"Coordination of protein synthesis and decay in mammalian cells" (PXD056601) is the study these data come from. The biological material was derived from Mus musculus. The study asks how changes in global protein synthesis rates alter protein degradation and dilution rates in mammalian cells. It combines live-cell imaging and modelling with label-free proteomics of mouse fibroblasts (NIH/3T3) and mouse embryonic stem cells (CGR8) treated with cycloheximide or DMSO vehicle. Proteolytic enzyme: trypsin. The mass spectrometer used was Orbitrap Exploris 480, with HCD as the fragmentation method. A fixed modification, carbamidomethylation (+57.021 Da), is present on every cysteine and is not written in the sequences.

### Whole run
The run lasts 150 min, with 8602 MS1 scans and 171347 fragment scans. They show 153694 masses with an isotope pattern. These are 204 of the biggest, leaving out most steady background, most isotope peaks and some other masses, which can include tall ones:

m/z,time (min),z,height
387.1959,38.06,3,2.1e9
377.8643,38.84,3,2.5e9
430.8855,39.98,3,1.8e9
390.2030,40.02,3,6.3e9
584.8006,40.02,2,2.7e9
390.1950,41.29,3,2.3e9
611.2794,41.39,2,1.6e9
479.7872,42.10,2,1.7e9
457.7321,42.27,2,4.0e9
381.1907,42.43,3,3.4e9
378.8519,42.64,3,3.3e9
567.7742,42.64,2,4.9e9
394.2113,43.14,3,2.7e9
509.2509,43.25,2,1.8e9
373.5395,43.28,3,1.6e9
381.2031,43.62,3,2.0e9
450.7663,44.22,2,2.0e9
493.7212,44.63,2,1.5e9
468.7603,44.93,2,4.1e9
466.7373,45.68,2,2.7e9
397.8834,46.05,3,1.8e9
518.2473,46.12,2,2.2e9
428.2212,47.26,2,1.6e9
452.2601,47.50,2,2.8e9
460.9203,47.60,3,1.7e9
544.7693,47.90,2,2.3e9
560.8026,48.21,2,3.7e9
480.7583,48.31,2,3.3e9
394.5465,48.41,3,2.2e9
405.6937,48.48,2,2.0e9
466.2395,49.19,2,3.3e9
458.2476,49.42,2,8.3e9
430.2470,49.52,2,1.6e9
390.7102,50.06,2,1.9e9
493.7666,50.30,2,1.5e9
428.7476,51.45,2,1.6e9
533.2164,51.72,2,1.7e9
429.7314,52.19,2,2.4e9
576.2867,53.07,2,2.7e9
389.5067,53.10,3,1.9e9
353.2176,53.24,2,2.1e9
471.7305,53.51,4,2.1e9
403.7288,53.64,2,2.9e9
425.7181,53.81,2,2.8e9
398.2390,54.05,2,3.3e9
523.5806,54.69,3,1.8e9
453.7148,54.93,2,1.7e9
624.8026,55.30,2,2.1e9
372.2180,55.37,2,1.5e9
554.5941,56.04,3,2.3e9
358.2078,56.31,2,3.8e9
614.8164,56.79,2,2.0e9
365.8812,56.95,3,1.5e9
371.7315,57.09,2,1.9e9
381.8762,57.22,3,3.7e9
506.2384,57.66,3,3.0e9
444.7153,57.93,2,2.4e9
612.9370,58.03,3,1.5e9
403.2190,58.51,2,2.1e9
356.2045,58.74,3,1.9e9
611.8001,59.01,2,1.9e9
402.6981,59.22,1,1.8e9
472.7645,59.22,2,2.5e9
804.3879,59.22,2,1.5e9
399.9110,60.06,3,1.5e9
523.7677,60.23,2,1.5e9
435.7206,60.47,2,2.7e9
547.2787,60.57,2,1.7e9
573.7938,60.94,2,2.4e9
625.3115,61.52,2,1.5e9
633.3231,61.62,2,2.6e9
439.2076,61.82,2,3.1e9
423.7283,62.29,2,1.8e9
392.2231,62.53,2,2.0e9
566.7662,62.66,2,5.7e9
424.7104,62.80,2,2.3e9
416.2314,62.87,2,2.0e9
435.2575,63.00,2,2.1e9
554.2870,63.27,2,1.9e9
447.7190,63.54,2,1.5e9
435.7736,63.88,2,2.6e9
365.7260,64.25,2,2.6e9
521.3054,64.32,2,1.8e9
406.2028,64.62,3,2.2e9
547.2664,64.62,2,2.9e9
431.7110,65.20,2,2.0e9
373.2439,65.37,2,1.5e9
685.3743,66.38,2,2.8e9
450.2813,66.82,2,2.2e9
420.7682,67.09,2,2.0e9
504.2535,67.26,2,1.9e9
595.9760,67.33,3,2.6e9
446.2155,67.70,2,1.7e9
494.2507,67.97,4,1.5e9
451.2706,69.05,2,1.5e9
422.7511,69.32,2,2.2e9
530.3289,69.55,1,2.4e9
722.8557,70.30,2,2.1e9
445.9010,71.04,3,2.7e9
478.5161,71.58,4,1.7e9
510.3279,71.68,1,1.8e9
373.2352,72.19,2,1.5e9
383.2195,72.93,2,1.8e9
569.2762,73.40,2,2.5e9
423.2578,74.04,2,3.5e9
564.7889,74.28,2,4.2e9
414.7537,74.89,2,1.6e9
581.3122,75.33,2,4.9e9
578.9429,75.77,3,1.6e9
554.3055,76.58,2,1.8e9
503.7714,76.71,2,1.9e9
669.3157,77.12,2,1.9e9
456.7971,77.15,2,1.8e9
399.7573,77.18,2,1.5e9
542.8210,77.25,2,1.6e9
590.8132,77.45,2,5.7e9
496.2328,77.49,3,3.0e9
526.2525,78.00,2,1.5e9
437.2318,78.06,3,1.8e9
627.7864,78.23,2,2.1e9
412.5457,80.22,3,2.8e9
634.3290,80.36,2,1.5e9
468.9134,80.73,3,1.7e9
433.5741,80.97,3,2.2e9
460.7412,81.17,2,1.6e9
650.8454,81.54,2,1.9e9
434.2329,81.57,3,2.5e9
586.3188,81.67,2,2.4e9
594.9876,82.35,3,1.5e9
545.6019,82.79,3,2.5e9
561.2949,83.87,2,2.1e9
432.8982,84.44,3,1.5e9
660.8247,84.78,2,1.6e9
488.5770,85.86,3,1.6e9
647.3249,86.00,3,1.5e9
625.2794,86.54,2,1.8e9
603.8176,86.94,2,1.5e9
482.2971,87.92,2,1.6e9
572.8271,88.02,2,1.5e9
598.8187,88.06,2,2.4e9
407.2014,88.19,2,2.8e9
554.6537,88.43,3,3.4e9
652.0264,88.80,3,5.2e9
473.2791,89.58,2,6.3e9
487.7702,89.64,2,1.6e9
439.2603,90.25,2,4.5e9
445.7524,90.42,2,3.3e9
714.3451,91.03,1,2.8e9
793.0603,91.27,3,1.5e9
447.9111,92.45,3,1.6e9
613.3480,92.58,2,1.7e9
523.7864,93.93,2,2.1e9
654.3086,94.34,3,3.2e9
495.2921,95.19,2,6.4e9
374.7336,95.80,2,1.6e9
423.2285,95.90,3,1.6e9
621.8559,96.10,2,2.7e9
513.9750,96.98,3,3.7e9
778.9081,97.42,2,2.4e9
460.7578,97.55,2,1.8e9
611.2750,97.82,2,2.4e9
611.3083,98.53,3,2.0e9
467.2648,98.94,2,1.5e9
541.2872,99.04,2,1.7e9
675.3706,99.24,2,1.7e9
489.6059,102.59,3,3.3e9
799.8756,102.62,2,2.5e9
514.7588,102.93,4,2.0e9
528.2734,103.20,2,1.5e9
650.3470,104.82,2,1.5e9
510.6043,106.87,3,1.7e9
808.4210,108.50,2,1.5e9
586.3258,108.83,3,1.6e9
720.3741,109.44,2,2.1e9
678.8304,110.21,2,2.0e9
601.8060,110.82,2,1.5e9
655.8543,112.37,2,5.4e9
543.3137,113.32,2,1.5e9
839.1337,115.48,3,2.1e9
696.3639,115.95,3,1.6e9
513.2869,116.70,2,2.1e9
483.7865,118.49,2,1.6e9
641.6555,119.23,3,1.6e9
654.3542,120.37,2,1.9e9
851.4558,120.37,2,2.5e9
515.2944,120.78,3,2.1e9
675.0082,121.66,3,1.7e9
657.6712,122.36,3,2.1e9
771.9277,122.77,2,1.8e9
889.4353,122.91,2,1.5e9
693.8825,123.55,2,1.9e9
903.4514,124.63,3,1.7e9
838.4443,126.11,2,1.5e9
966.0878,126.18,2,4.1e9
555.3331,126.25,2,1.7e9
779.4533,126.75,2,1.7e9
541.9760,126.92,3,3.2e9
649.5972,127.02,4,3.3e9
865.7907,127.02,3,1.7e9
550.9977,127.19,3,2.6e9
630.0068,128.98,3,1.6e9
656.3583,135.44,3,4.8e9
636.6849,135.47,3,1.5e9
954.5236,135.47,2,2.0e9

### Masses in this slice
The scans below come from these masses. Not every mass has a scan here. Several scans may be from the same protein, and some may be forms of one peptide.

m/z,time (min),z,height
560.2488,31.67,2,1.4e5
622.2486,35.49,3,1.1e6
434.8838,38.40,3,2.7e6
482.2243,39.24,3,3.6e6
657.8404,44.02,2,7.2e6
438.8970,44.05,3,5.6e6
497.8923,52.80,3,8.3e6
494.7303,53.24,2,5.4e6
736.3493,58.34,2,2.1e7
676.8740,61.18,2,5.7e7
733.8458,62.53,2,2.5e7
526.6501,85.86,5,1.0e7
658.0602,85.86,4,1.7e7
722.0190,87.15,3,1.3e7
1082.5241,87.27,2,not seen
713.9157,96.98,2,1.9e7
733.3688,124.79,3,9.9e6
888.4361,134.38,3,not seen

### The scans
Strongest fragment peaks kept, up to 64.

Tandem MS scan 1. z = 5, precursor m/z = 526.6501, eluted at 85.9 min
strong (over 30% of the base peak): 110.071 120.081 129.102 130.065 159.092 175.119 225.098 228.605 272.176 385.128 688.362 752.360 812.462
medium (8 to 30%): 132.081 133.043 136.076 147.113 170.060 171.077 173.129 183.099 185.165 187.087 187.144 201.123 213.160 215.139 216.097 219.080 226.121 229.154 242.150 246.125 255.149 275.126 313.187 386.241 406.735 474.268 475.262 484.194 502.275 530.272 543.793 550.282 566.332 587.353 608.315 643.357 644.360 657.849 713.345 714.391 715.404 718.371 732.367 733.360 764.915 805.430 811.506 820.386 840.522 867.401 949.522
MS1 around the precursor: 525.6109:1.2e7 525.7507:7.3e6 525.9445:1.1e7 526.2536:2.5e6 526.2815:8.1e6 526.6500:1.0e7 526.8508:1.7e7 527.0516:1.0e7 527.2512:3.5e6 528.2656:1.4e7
Labelled peaks: y1 175.12, y4 474.27, y5 587.35, y6 715.40, y7 812.46, y7 2+ 406.74, y8 949.52, y8 2+ 475.26, y9 2+ 543.79, y10 2+ 608.32, y11 2+ 657.85, y12 2+ 714.39, y13 2+ 764.92, b2 225.10, b3 385.13, b4 484.19, int LV-CO 185.17, int TL-CO 187.14, int LV 213.16, int TL 215.14, int QL 242.15, int HH 275.13, H immonium 110.07, C(cam) immonium 133.04, W immonium 159.09
Candidate: SHCVDDNSWTLVEHHPQLGLER
Confidence: 99%
Source protein: Growth factor receptor-bound protein 10 (Grb10, Q60760)

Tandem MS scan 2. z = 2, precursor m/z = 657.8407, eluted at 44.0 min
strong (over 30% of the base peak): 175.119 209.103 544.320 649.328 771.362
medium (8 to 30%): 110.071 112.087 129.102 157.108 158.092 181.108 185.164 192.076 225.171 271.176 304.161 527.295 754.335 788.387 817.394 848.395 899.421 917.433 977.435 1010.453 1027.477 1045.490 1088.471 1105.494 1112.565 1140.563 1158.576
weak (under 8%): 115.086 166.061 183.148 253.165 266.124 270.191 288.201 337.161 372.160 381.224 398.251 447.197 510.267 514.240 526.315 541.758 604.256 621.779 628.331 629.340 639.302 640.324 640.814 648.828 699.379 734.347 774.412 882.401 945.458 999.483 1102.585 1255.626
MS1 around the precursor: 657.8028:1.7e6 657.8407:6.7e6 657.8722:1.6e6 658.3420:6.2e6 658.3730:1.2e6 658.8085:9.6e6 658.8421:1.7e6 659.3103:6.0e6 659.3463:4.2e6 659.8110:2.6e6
Labelled peaks: y1 175.12, y2 288.20, y4 544.32, y6 788.39, y7 917.43, y8 1045.49, y9 1158.58, b2 270.19, b3 398.25, b4 527.30, b6 771.36, b7 899.42, b8 1027.48, b8 2+ 514.24, b9 1140.56, y1-H2O 157.11, y1-NH3 158.09, y2-NH3 271.18, b2-NH3 253.17, b3-NH3 381.22, b4-NH3 510.27, b5-NH3 639.30, b6-NH3 754.34, b7-NH3 882.40, b8-NH3 1010.45, a8 999.48, a9 1112.57, parent-H2O 2+ 648.83, parent-NH3 2+ 649.33, R-NH3 immonium 112.09
Candidate: RLQEEDQQLR
Confidence: 99%
Source protein: Growth factor receptor-bound protein 10 (Grb10, Q60760)

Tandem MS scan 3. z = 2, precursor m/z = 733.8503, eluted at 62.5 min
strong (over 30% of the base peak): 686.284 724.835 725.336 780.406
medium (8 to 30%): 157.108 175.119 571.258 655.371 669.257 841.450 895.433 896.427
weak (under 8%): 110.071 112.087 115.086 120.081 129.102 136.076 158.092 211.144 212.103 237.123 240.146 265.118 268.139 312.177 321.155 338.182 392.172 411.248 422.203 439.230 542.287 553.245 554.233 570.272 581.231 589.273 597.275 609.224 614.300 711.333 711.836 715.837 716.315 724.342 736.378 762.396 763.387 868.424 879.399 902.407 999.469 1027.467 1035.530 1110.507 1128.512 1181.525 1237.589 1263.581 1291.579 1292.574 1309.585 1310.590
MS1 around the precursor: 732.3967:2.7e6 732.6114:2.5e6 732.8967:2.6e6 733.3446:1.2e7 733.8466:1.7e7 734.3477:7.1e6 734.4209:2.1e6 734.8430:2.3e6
Labelled peaks: y1 175.12, y2 312.18, y3 411.25, y4 542.29, y5 655.37, y6 841.45, y8 1035.53, y10 1237.59, b11 1292.57, y1-H2O 157.11, y1-NH3 158.09, b2-H2O 212.10, b6-NH3 609.22, parent-NH3 2+ 725.34, H immonium 110.07, R-NH3 immonium 112.09
Candidate: QTSDGHWLMVHR
Confidence: 99%
Source protein: Copine-3 (Cpne3, Q8BT60)
Probable second peptide in the scan: RQNGDDPLMTYR, charge 2, m/z 733.35; its peaks: y2 338.18, y3 439.23, y4 570.27, b5 571.26, b6 686.28, y6 780.41, y7 895.43, b8 896.43, b9 1027.47, b10 1128.51, y10 1181.53, b11 1291.58, y11 1309.59

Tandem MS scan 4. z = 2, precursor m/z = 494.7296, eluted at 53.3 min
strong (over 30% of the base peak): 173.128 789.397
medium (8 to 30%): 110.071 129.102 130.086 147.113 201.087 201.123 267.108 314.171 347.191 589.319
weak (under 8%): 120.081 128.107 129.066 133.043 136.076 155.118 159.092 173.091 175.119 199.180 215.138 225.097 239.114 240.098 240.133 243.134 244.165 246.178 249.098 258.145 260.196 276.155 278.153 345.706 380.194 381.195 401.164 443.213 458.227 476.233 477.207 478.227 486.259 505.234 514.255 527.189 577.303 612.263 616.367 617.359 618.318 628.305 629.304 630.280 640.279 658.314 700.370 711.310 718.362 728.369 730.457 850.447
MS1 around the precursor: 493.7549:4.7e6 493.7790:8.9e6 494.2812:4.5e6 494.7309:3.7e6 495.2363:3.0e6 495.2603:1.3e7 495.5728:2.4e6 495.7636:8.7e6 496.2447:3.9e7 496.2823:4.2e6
Labelled peaks: y1 147.11, y2 278.15, b2 267.11, b4 527.19, b5 640.28, b6 711.31, y1-H2O 129.10, y1-NH3 130.09, b2-H2O 249.10, a2 239.11, H immonium 110.07
Candidate: HEMELAMK
Confidence: 90%
Source protein: RUN and FYVE domain-containing protein 2 (Rufy2, Q8R4C2)

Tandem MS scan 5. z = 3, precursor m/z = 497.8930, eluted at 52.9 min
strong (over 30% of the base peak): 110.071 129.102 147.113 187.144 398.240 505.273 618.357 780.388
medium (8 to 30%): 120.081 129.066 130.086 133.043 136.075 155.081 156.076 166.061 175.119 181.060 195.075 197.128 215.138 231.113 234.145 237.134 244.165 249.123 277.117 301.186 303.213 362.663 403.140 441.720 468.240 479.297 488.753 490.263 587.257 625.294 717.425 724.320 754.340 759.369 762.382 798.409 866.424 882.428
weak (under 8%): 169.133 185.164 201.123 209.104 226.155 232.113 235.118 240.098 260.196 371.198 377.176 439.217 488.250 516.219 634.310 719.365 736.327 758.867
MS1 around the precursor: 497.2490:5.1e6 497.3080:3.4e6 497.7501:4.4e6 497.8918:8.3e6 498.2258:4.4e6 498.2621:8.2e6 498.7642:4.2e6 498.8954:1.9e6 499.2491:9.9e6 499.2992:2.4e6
Labelled peaks: y1 147.11, y2 234.15, y3 371.20, y7 798.41, y8 2+ 468.24, y1-H2O 129.10, y1-NH3 130.09, y7-H2O 780.39, H immonium 110.07, C(cam) immonium 133.04
Candidate: (-17.03)-QDACVHDLQAHSK
Confidence: 90%
Source protein: F-box-like/WD repeat-containing protein TBL1X (Tbl1x, Q9QXE7)

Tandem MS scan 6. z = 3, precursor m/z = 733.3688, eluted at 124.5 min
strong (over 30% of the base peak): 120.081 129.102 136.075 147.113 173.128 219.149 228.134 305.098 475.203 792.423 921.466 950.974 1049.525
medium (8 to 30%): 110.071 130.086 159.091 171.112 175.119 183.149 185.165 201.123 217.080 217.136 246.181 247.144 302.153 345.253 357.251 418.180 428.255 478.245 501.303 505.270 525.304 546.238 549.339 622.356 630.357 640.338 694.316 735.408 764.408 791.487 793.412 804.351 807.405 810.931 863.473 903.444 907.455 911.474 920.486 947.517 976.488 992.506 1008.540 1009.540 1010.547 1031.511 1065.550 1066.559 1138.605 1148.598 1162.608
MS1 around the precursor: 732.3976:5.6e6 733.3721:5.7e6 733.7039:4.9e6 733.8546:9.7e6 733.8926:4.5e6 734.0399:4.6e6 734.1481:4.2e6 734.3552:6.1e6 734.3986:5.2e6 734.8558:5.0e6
Labelled peaks: y1 175.12, y4 478.25, y6 694.32, y7 807.41, y8 920.49, y9 1049.53, y10 1148.60, y15 2+ 810.93, y18 2+ 976.49, b2 247.14, y9-H2O 1031.51, a2 219.15, F immonium 120.08
Candidate: VFSEDGTSKVVEILTDMTAR
Confidence: 90%
Source protein: Growth factor receptor-bound protein 10 (Grb10, Q60760)

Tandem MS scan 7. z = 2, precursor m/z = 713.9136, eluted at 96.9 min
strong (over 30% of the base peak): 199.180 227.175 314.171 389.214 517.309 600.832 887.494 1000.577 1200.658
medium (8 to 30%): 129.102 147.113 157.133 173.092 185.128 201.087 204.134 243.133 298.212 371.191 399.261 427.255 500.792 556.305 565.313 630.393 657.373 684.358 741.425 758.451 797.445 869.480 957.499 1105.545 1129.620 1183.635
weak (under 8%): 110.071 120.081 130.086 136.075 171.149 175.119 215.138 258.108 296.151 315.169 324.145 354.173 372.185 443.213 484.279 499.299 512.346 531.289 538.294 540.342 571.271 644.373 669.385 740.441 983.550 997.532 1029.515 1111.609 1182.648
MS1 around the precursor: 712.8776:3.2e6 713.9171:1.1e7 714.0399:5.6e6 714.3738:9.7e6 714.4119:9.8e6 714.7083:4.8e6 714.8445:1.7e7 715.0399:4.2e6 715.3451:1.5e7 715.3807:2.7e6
Labelled peaks: no ion series assigned
Candidate: not identified

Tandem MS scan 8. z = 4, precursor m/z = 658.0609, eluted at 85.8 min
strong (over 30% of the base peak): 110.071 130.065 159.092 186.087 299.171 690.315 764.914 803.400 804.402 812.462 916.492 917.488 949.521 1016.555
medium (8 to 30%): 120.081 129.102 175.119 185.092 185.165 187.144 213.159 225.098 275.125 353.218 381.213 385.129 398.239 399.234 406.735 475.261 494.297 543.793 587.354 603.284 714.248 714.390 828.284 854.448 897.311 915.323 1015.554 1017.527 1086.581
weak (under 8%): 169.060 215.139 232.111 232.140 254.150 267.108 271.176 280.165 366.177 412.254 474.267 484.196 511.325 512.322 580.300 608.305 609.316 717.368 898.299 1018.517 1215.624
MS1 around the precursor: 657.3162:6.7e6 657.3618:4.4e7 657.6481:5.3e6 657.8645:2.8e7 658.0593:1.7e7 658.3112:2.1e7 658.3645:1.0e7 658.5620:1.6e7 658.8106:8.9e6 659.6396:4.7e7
Same neutral mass as scan 1, at another charge and at about the same time. Shared peaks include that scan's y5, y7, y7 2+, y8, y8 2+, y9 2+, y12 2+ and y13 2+.
Labelled peaks: y1 175.12, y4 474.27, y5 587.35, y7 812.46, y7 2+ 406.74, y8 949.52, y8 2+ 475.26, y9 1086.58, y9 2+ 543.79, y10 1215.62, y12 2+ 714.39, y13 2+ 764.91, b2 225.10, b3 385.13, b4 484.20, b6 714.25, b8 915.32, y3-H2O 399.23, b8-H2O 897.31, b8-NH3 898.30, int VEH 366.18, int QLGL 412.25, H immonium 110.07, W immonium 159.09
Candidate: SHCVDDNSWTLVEHHPQLGLER
Confidence: 99%
Source protein: Growth factor receptor-bound protein 10 (Grb10, Q60760)
Probable second peptide in the scan: ANLVLLSGANEGR, charge 2, m/z 657.36; its peaks: b2 186.09, y2 232.14, b3 299.17, b4 398.24, b5 511.33, y6 603.28, y7 690.32, y8 803.40, y10 1015.55

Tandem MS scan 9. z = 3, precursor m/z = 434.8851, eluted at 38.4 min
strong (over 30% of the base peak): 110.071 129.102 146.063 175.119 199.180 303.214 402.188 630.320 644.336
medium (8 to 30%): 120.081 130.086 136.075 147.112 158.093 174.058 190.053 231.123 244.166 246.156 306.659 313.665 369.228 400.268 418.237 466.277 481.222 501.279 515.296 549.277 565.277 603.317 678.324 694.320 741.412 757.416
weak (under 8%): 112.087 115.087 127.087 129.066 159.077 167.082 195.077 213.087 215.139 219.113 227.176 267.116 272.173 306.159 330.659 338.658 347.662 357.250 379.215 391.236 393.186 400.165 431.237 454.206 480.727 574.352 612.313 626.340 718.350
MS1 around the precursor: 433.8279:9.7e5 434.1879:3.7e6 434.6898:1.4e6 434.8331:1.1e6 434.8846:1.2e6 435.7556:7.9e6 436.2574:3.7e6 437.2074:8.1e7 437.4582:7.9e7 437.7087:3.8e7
Labelled peaks: y1 175.12, y2 303.21, y3 418.24, y5 603.32, y6 718.35, y1-NH3 158.09, b5-H2O 454.21, R-NH3 immonium 112.09
Candidate: QSAANLDNADKR
Confidence: 90%
Source protein: ATPase family AAA domain-containing protein 5 (Atad5, Q4QY64)

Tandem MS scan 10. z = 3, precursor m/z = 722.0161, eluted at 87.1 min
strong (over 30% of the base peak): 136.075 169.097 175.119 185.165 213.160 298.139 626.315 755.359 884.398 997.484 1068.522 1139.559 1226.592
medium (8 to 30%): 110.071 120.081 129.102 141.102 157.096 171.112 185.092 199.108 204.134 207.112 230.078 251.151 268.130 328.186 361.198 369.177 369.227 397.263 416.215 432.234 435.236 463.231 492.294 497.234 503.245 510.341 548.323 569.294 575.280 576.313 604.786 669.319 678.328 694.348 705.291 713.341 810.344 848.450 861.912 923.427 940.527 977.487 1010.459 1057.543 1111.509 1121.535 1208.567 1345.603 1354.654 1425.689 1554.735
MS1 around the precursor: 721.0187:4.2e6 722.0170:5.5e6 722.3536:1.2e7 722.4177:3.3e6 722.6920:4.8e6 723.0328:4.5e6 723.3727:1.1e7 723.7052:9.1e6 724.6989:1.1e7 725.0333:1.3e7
Labelled peaks: y1 175.12, y2 361.20, y3 432.23, y4 569.29, y5 626.32, y6 755.36, y7 884.40, y8 997.48, y9 1068.52, y10 1139.56, y11 1226.59, y12 1354.65, y13 1425.69, y13 2+ 713.34, y14 1554.74, y16 2+ 861.91, b2 213.16, b3 328.19, y6-H2O 2+ 369.18, y12-NH3 2+ 669.32, a2 185.17, int PA-CO 141.10, int PA 169.10, int DN 230.08, int PAE 298.14, int PAEAQ 497.23, H immonium 110.07
Candidate: VIDNPAEAQSAALEEGHAWR
Confidence: 99%
Source protein: Growth factor receptor-bound protein 10 (Grb10, Q60760)

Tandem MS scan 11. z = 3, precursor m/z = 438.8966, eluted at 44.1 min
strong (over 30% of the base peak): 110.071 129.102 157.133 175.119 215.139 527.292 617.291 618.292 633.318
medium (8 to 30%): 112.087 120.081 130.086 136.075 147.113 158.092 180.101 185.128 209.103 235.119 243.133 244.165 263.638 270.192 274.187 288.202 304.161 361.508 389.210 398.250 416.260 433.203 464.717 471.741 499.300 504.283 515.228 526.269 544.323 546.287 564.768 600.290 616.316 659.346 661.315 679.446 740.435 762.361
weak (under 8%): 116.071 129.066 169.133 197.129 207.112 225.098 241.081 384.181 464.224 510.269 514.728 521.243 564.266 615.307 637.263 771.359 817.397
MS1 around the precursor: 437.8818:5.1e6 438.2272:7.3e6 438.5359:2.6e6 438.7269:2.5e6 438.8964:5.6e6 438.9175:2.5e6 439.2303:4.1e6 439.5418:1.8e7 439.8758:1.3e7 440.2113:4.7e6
The same neutral mass as scan 2, in a different charge state and at about the same time. The peaks in common include scan 2's b2, b3, b4, b6, y1, y2 and y4.
Labelled peaks: y1 175.12, y2 288.20, y3 416.26, y4 544.32, y5 659.35, b2 270.19, b3 398.25, b4 527.29, b6 771.36, y1-NH3 158.09, y8-NH3 2+ 514.73, b4-NH3 510.27, a4 499.30, R-NH3 immonium 112.09
Candidate: RLQEEDQQLR
Confidence: 99%
Source protein: Growth factor receptor-bound protein 10 (Grb10, Q60760)

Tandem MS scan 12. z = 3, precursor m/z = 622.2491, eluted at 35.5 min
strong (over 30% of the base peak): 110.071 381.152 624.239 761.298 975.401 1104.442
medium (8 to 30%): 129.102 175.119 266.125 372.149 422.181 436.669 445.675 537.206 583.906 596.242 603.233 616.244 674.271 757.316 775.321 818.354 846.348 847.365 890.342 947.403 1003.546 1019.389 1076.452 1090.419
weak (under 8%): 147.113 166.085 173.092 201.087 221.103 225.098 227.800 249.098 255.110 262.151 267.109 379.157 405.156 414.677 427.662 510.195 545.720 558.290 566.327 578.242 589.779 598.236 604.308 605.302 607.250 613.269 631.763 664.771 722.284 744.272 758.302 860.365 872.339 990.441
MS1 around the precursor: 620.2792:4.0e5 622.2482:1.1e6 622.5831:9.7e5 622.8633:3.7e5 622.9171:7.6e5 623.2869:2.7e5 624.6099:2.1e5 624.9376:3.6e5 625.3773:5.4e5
Labelled peaks: y1 175.12, y2 262.15, y3 422.18, y4 537.21, y5 624.24, y6 761.30, y6 2+ 381.15, y7 890.34, y7 2+ 445.68, y8 1019.39, y8 2+ 510.20, y9 1090.42, y9 2+ 545.72, y10 2+ 596.24, y11 2+ 631.76, y15 3+ 583.91, b5 603.23, b6 674.27, b7 775.32, b9 975.40, b10 1104.44, b12 2+ 664.77, b13 2+ 722.28, y3-NH3 405.16, y6-NH3 744.27, y6-H2O 2+ 372.15, y7-H2O 872.34, y7-H2O 2+ 436.67, b2-NH3 255.11, b7-H2O 757.32, b7-NH3 758.30, b7-H2O 2+ 379.16, b8-H2O 2+ 414.68, a9 947.40, a10 1076.45, parent-H2O 3+ 616.24, int AT 173.09, int EA 201.09, int HS 225.10, int EH-H2O 249.10, int EH 267.11, H immonium 110.07
Candidate: DRDSEATAEEHSDCSR
Confidence: 99%
Source protein: Centrosomal protein of 97 kDa (Cep97, Q9CZ62)

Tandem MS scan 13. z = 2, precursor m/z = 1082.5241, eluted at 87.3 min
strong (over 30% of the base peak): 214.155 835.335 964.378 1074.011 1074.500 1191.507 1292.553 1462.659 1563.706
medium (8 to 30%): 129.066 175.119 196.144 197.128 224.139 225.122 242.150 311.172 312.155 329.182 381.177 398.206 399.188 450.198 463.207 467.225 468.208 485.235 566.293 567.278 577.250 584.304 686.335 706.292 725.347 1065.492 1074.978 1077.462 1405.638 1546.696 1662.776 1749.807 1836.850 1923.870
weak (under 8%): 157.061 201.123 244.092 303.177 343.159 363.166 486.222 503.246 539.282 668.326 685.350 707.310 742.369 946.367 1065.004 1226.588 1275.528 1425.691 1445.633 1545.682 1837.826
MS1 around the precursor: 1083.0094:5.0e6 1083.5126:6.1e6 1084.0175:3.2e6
Same neutral mass as scan 10, in a different charge state and at about the same time. The peaks in common include that scan's y1, y11 and y13.
Labelled peaks: y1 175.12, y11 1226.59, y13 1425.69, y17 1836.85, b5 539.28, parent-NH3 2+ 1074.01
Candidate: VIDNPAEAQSAALEEGHAWR
Confidence: 75%
Source protein: Growth factor receptor-bound protein 10 (Grb10, Q60760), if the peptide is right

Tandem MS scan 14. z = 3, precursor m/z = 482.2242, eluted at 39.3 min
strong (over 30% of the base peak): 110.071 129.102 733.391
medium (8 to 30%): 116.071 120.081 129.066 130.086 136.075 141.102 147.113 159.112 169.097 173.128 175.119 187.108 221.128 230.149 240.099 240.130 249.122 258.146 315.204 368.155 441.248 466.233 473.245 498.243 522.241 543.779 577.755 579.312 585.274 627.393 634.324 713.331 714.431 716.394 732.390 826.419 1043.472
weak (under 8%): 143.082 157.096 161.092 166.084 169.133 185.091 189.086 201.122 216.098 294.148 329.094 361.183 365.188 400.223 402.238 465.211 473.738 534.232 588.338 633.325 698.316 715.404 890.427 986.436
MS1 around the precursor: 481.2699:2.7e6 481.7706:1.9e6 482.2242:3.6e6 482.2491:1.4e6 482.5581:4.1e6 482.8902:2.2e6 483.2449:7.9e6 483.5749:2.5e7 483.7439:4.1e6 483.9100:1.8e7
Labelled peaks: y1 175.12, y3 361.18, y4 498.24, y5 585.27, y6 713.33, y7 826.42, y8 986.44, y9 1043.47, y9 2+ 522.24, b2 187.11, y10-NH3 2+ 577.76, b2-H2O 169.10, b10-NH3 2+ 534.23, a2 159.11, H immonium 110.07
Candidate: VSSQGCLQSHADR
Confidence: 99%
Source protein: ATPase family AAA domain-containing protein 5 (Atad5, Q4QY64)

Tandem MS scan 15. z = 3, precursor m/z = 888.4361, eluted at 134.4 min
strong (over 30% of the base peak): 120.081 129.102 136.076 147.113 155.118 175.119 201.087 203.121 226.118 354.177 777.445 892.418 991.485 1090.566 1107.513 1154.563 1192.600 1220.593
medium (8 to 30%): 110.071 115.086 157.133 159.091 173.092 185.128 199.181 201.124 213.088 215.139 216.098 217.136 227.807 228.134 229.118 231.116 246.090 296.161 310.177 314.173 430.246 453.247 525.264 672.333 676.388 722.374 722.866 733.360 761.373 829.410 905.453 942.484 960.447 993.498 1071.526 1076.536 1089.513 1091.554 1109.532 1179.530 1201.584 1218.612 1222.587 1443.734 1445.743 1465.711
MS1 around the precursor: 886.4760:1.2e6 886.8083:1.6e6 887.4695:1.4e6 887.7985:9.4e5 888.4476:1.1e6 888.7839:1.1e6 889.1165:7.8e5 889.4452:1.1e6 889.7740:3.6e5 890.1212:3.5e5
Labelled peaks: y1 147.11, y2 310.18, y4 525.26, y5 672.33, y7 892.42, y8 991.49, y9 1090.57, y10 1218.61, y12 1443.73, y12 2+ 722.37, b2 201.09, b3 314.17, b10 1107.51, b11 1220.59, y1-H2O 129.10, y10-NH3 1201.58, b3-H2O 296.16, b10-H2O 1089.51, a2 173.09, a11 1192.60, int AL-CO 157.13, int AL 185.13, int NT 216.10, int PQ 226.12, int QV 228.13, int PQQ 354.18, int PQQV 453.25, F immonium 120.08, Y immonium 136.08
Candidate: EALAQCVLAEIPQQVVGYFNTYK and a sodium ion in place of a proton (+21.982 Da), position not fixed by the fragments
Confidence: 90%
Source protein: Copine-3 (Cpne3, Q8BT60)

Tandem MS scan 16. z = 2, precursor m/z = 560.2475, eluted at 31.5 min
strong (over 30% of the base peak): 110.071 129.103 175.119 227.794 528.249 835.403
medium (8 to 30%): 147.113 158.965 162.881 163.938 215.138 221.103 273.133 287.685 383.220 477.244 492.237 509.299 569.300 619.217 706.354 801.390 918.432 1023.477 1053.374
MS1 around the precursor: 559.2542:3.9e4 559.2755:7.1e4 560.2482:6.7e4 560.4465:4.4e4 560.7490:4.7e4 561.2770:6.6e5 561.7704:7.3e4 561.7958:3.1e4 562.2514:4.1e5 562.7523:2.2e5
Labelled peaks: y1 175.12, y3 383.22, y4 569.30, y5 706.35, y6 835.40, b2-CH4SO 221.10, H immonium 110.07
Candidate: HM(+15.99)EHWAHR
Confidence: 99%
Source protein: TIMELESS-interacting protein (Tipin, Q91WA1)

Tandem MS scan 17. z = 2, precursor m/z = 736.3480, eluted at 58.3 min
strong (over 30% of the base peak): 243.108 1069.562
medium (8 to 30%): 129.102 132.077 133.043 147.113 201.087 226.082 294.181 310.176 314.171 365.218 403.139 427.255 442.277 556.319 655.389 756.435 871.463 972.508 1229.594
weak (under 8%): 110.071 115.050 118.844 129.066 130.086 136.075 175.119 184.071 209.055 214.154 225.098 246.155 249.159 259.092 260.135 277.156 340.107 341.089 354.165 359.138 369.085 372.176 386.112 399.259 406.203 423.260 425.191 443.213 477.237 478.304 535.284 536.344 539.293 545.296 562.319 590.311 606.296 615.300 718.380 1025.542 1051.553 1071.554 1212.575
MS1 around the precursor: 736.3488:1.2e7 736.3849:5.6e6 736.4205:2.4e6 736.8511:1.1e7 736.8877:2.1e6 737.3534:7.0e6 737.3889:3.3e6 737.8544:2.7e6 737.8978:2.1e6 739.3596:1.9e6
Labelled peaks: y1 175.12, y2 246.16, y4 442.28, y5 556.32, y6 655.39, y7 756.44, y8 871.46, y9 972.51, y10 1069.56, y10 2+ 535.28, y11 1229.59, y11 2+ 615.30, b2 243.11, b3 403.14, y5-NH3 539.29, y10-H2O 1051.55, y11-NH3 1212.58, y11-H2O 2+ 606.30, b2-H2O 225.10, b2-NH3 226.08, b3-NH3 386.11, int CPT 359.14, C(cam) immonium 133.04
Candidate: NQCPTDTVNPVAR
Confidence: 99%
Source protein: Growth factor receptor-bound protein 10 (Grb10, Q60760)

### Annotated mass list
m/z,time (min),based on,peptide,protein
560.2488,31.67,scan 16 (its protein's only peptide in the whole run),HM(+15.99)EHWAHR,Tipin (rests on one peptide)
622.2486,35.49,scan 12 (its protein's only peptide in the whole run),DRDSEATAEEHSDCSR,Cep97 (rests on one peptide)
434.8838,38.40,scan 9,QSAANLDNADKR,Atad5
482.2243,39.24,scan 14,VSSQGCLQSHADR,Atad5
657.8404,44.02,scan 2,RLQEEDQQLR,Grb10
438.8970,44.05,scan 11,RLQEEDQQLR,Grb10
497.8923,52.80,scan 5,(-17.03)-QDACVHDLQAHSK,Tbl1x
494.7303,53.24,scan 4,HEMELAMK,Rufy2
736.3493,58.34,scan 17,NQCPTDTVNPVAR,Grb10
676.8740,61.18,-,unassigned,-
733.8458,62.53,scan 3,QTSDGHWLMVHR,Cpne3
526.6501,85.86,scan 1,SHCVDDNSWTLVEHHPQLGLER,Grb10
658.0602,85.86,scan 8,SHCVDDNSWTLVEHHPQLGLER,Grb10
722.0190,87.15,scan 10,VIDNPAEAQSAALEEGHAWR,Grb10
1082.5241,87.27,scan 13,VIDNPAEAQSAALEEGHAWR (uncertain),"Grb10, if the peptide is right"
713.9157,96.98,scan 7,unassigned,-
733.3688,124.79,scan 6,VFSEDGTSKVVEILTDMTAR,Grb10
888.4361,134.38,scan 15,EALAQCVLAEIPQQVVGYFNTYK with a sodium ion in place of a proton (+21.982 Da); the site is not settled,Cpne3

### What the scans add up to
- Scans 1, 2, 6, 8, 10, 11 and 17: 5 peptides of Growth factor receptor-bound protein 10 (Grb10, Q60760). These scans cover residues 66-75, 171-183, 200-219, 229-250 and 471-490 of its 621 residues. Scan 13 may belong here too.
- Scans 3 and 15: 2 peptides of Copine-3 (Cpne3, Q8BT60). These scans cover residues 168-179 and 501-523 of its 533 residues.
- Scans 9 and 14: 2 peptides of ATPase family AAA domain-containing protein 5 (Atad5, Q4QY64). These scans cover residues 450-462 and 1742-1753 of its 1826 residues.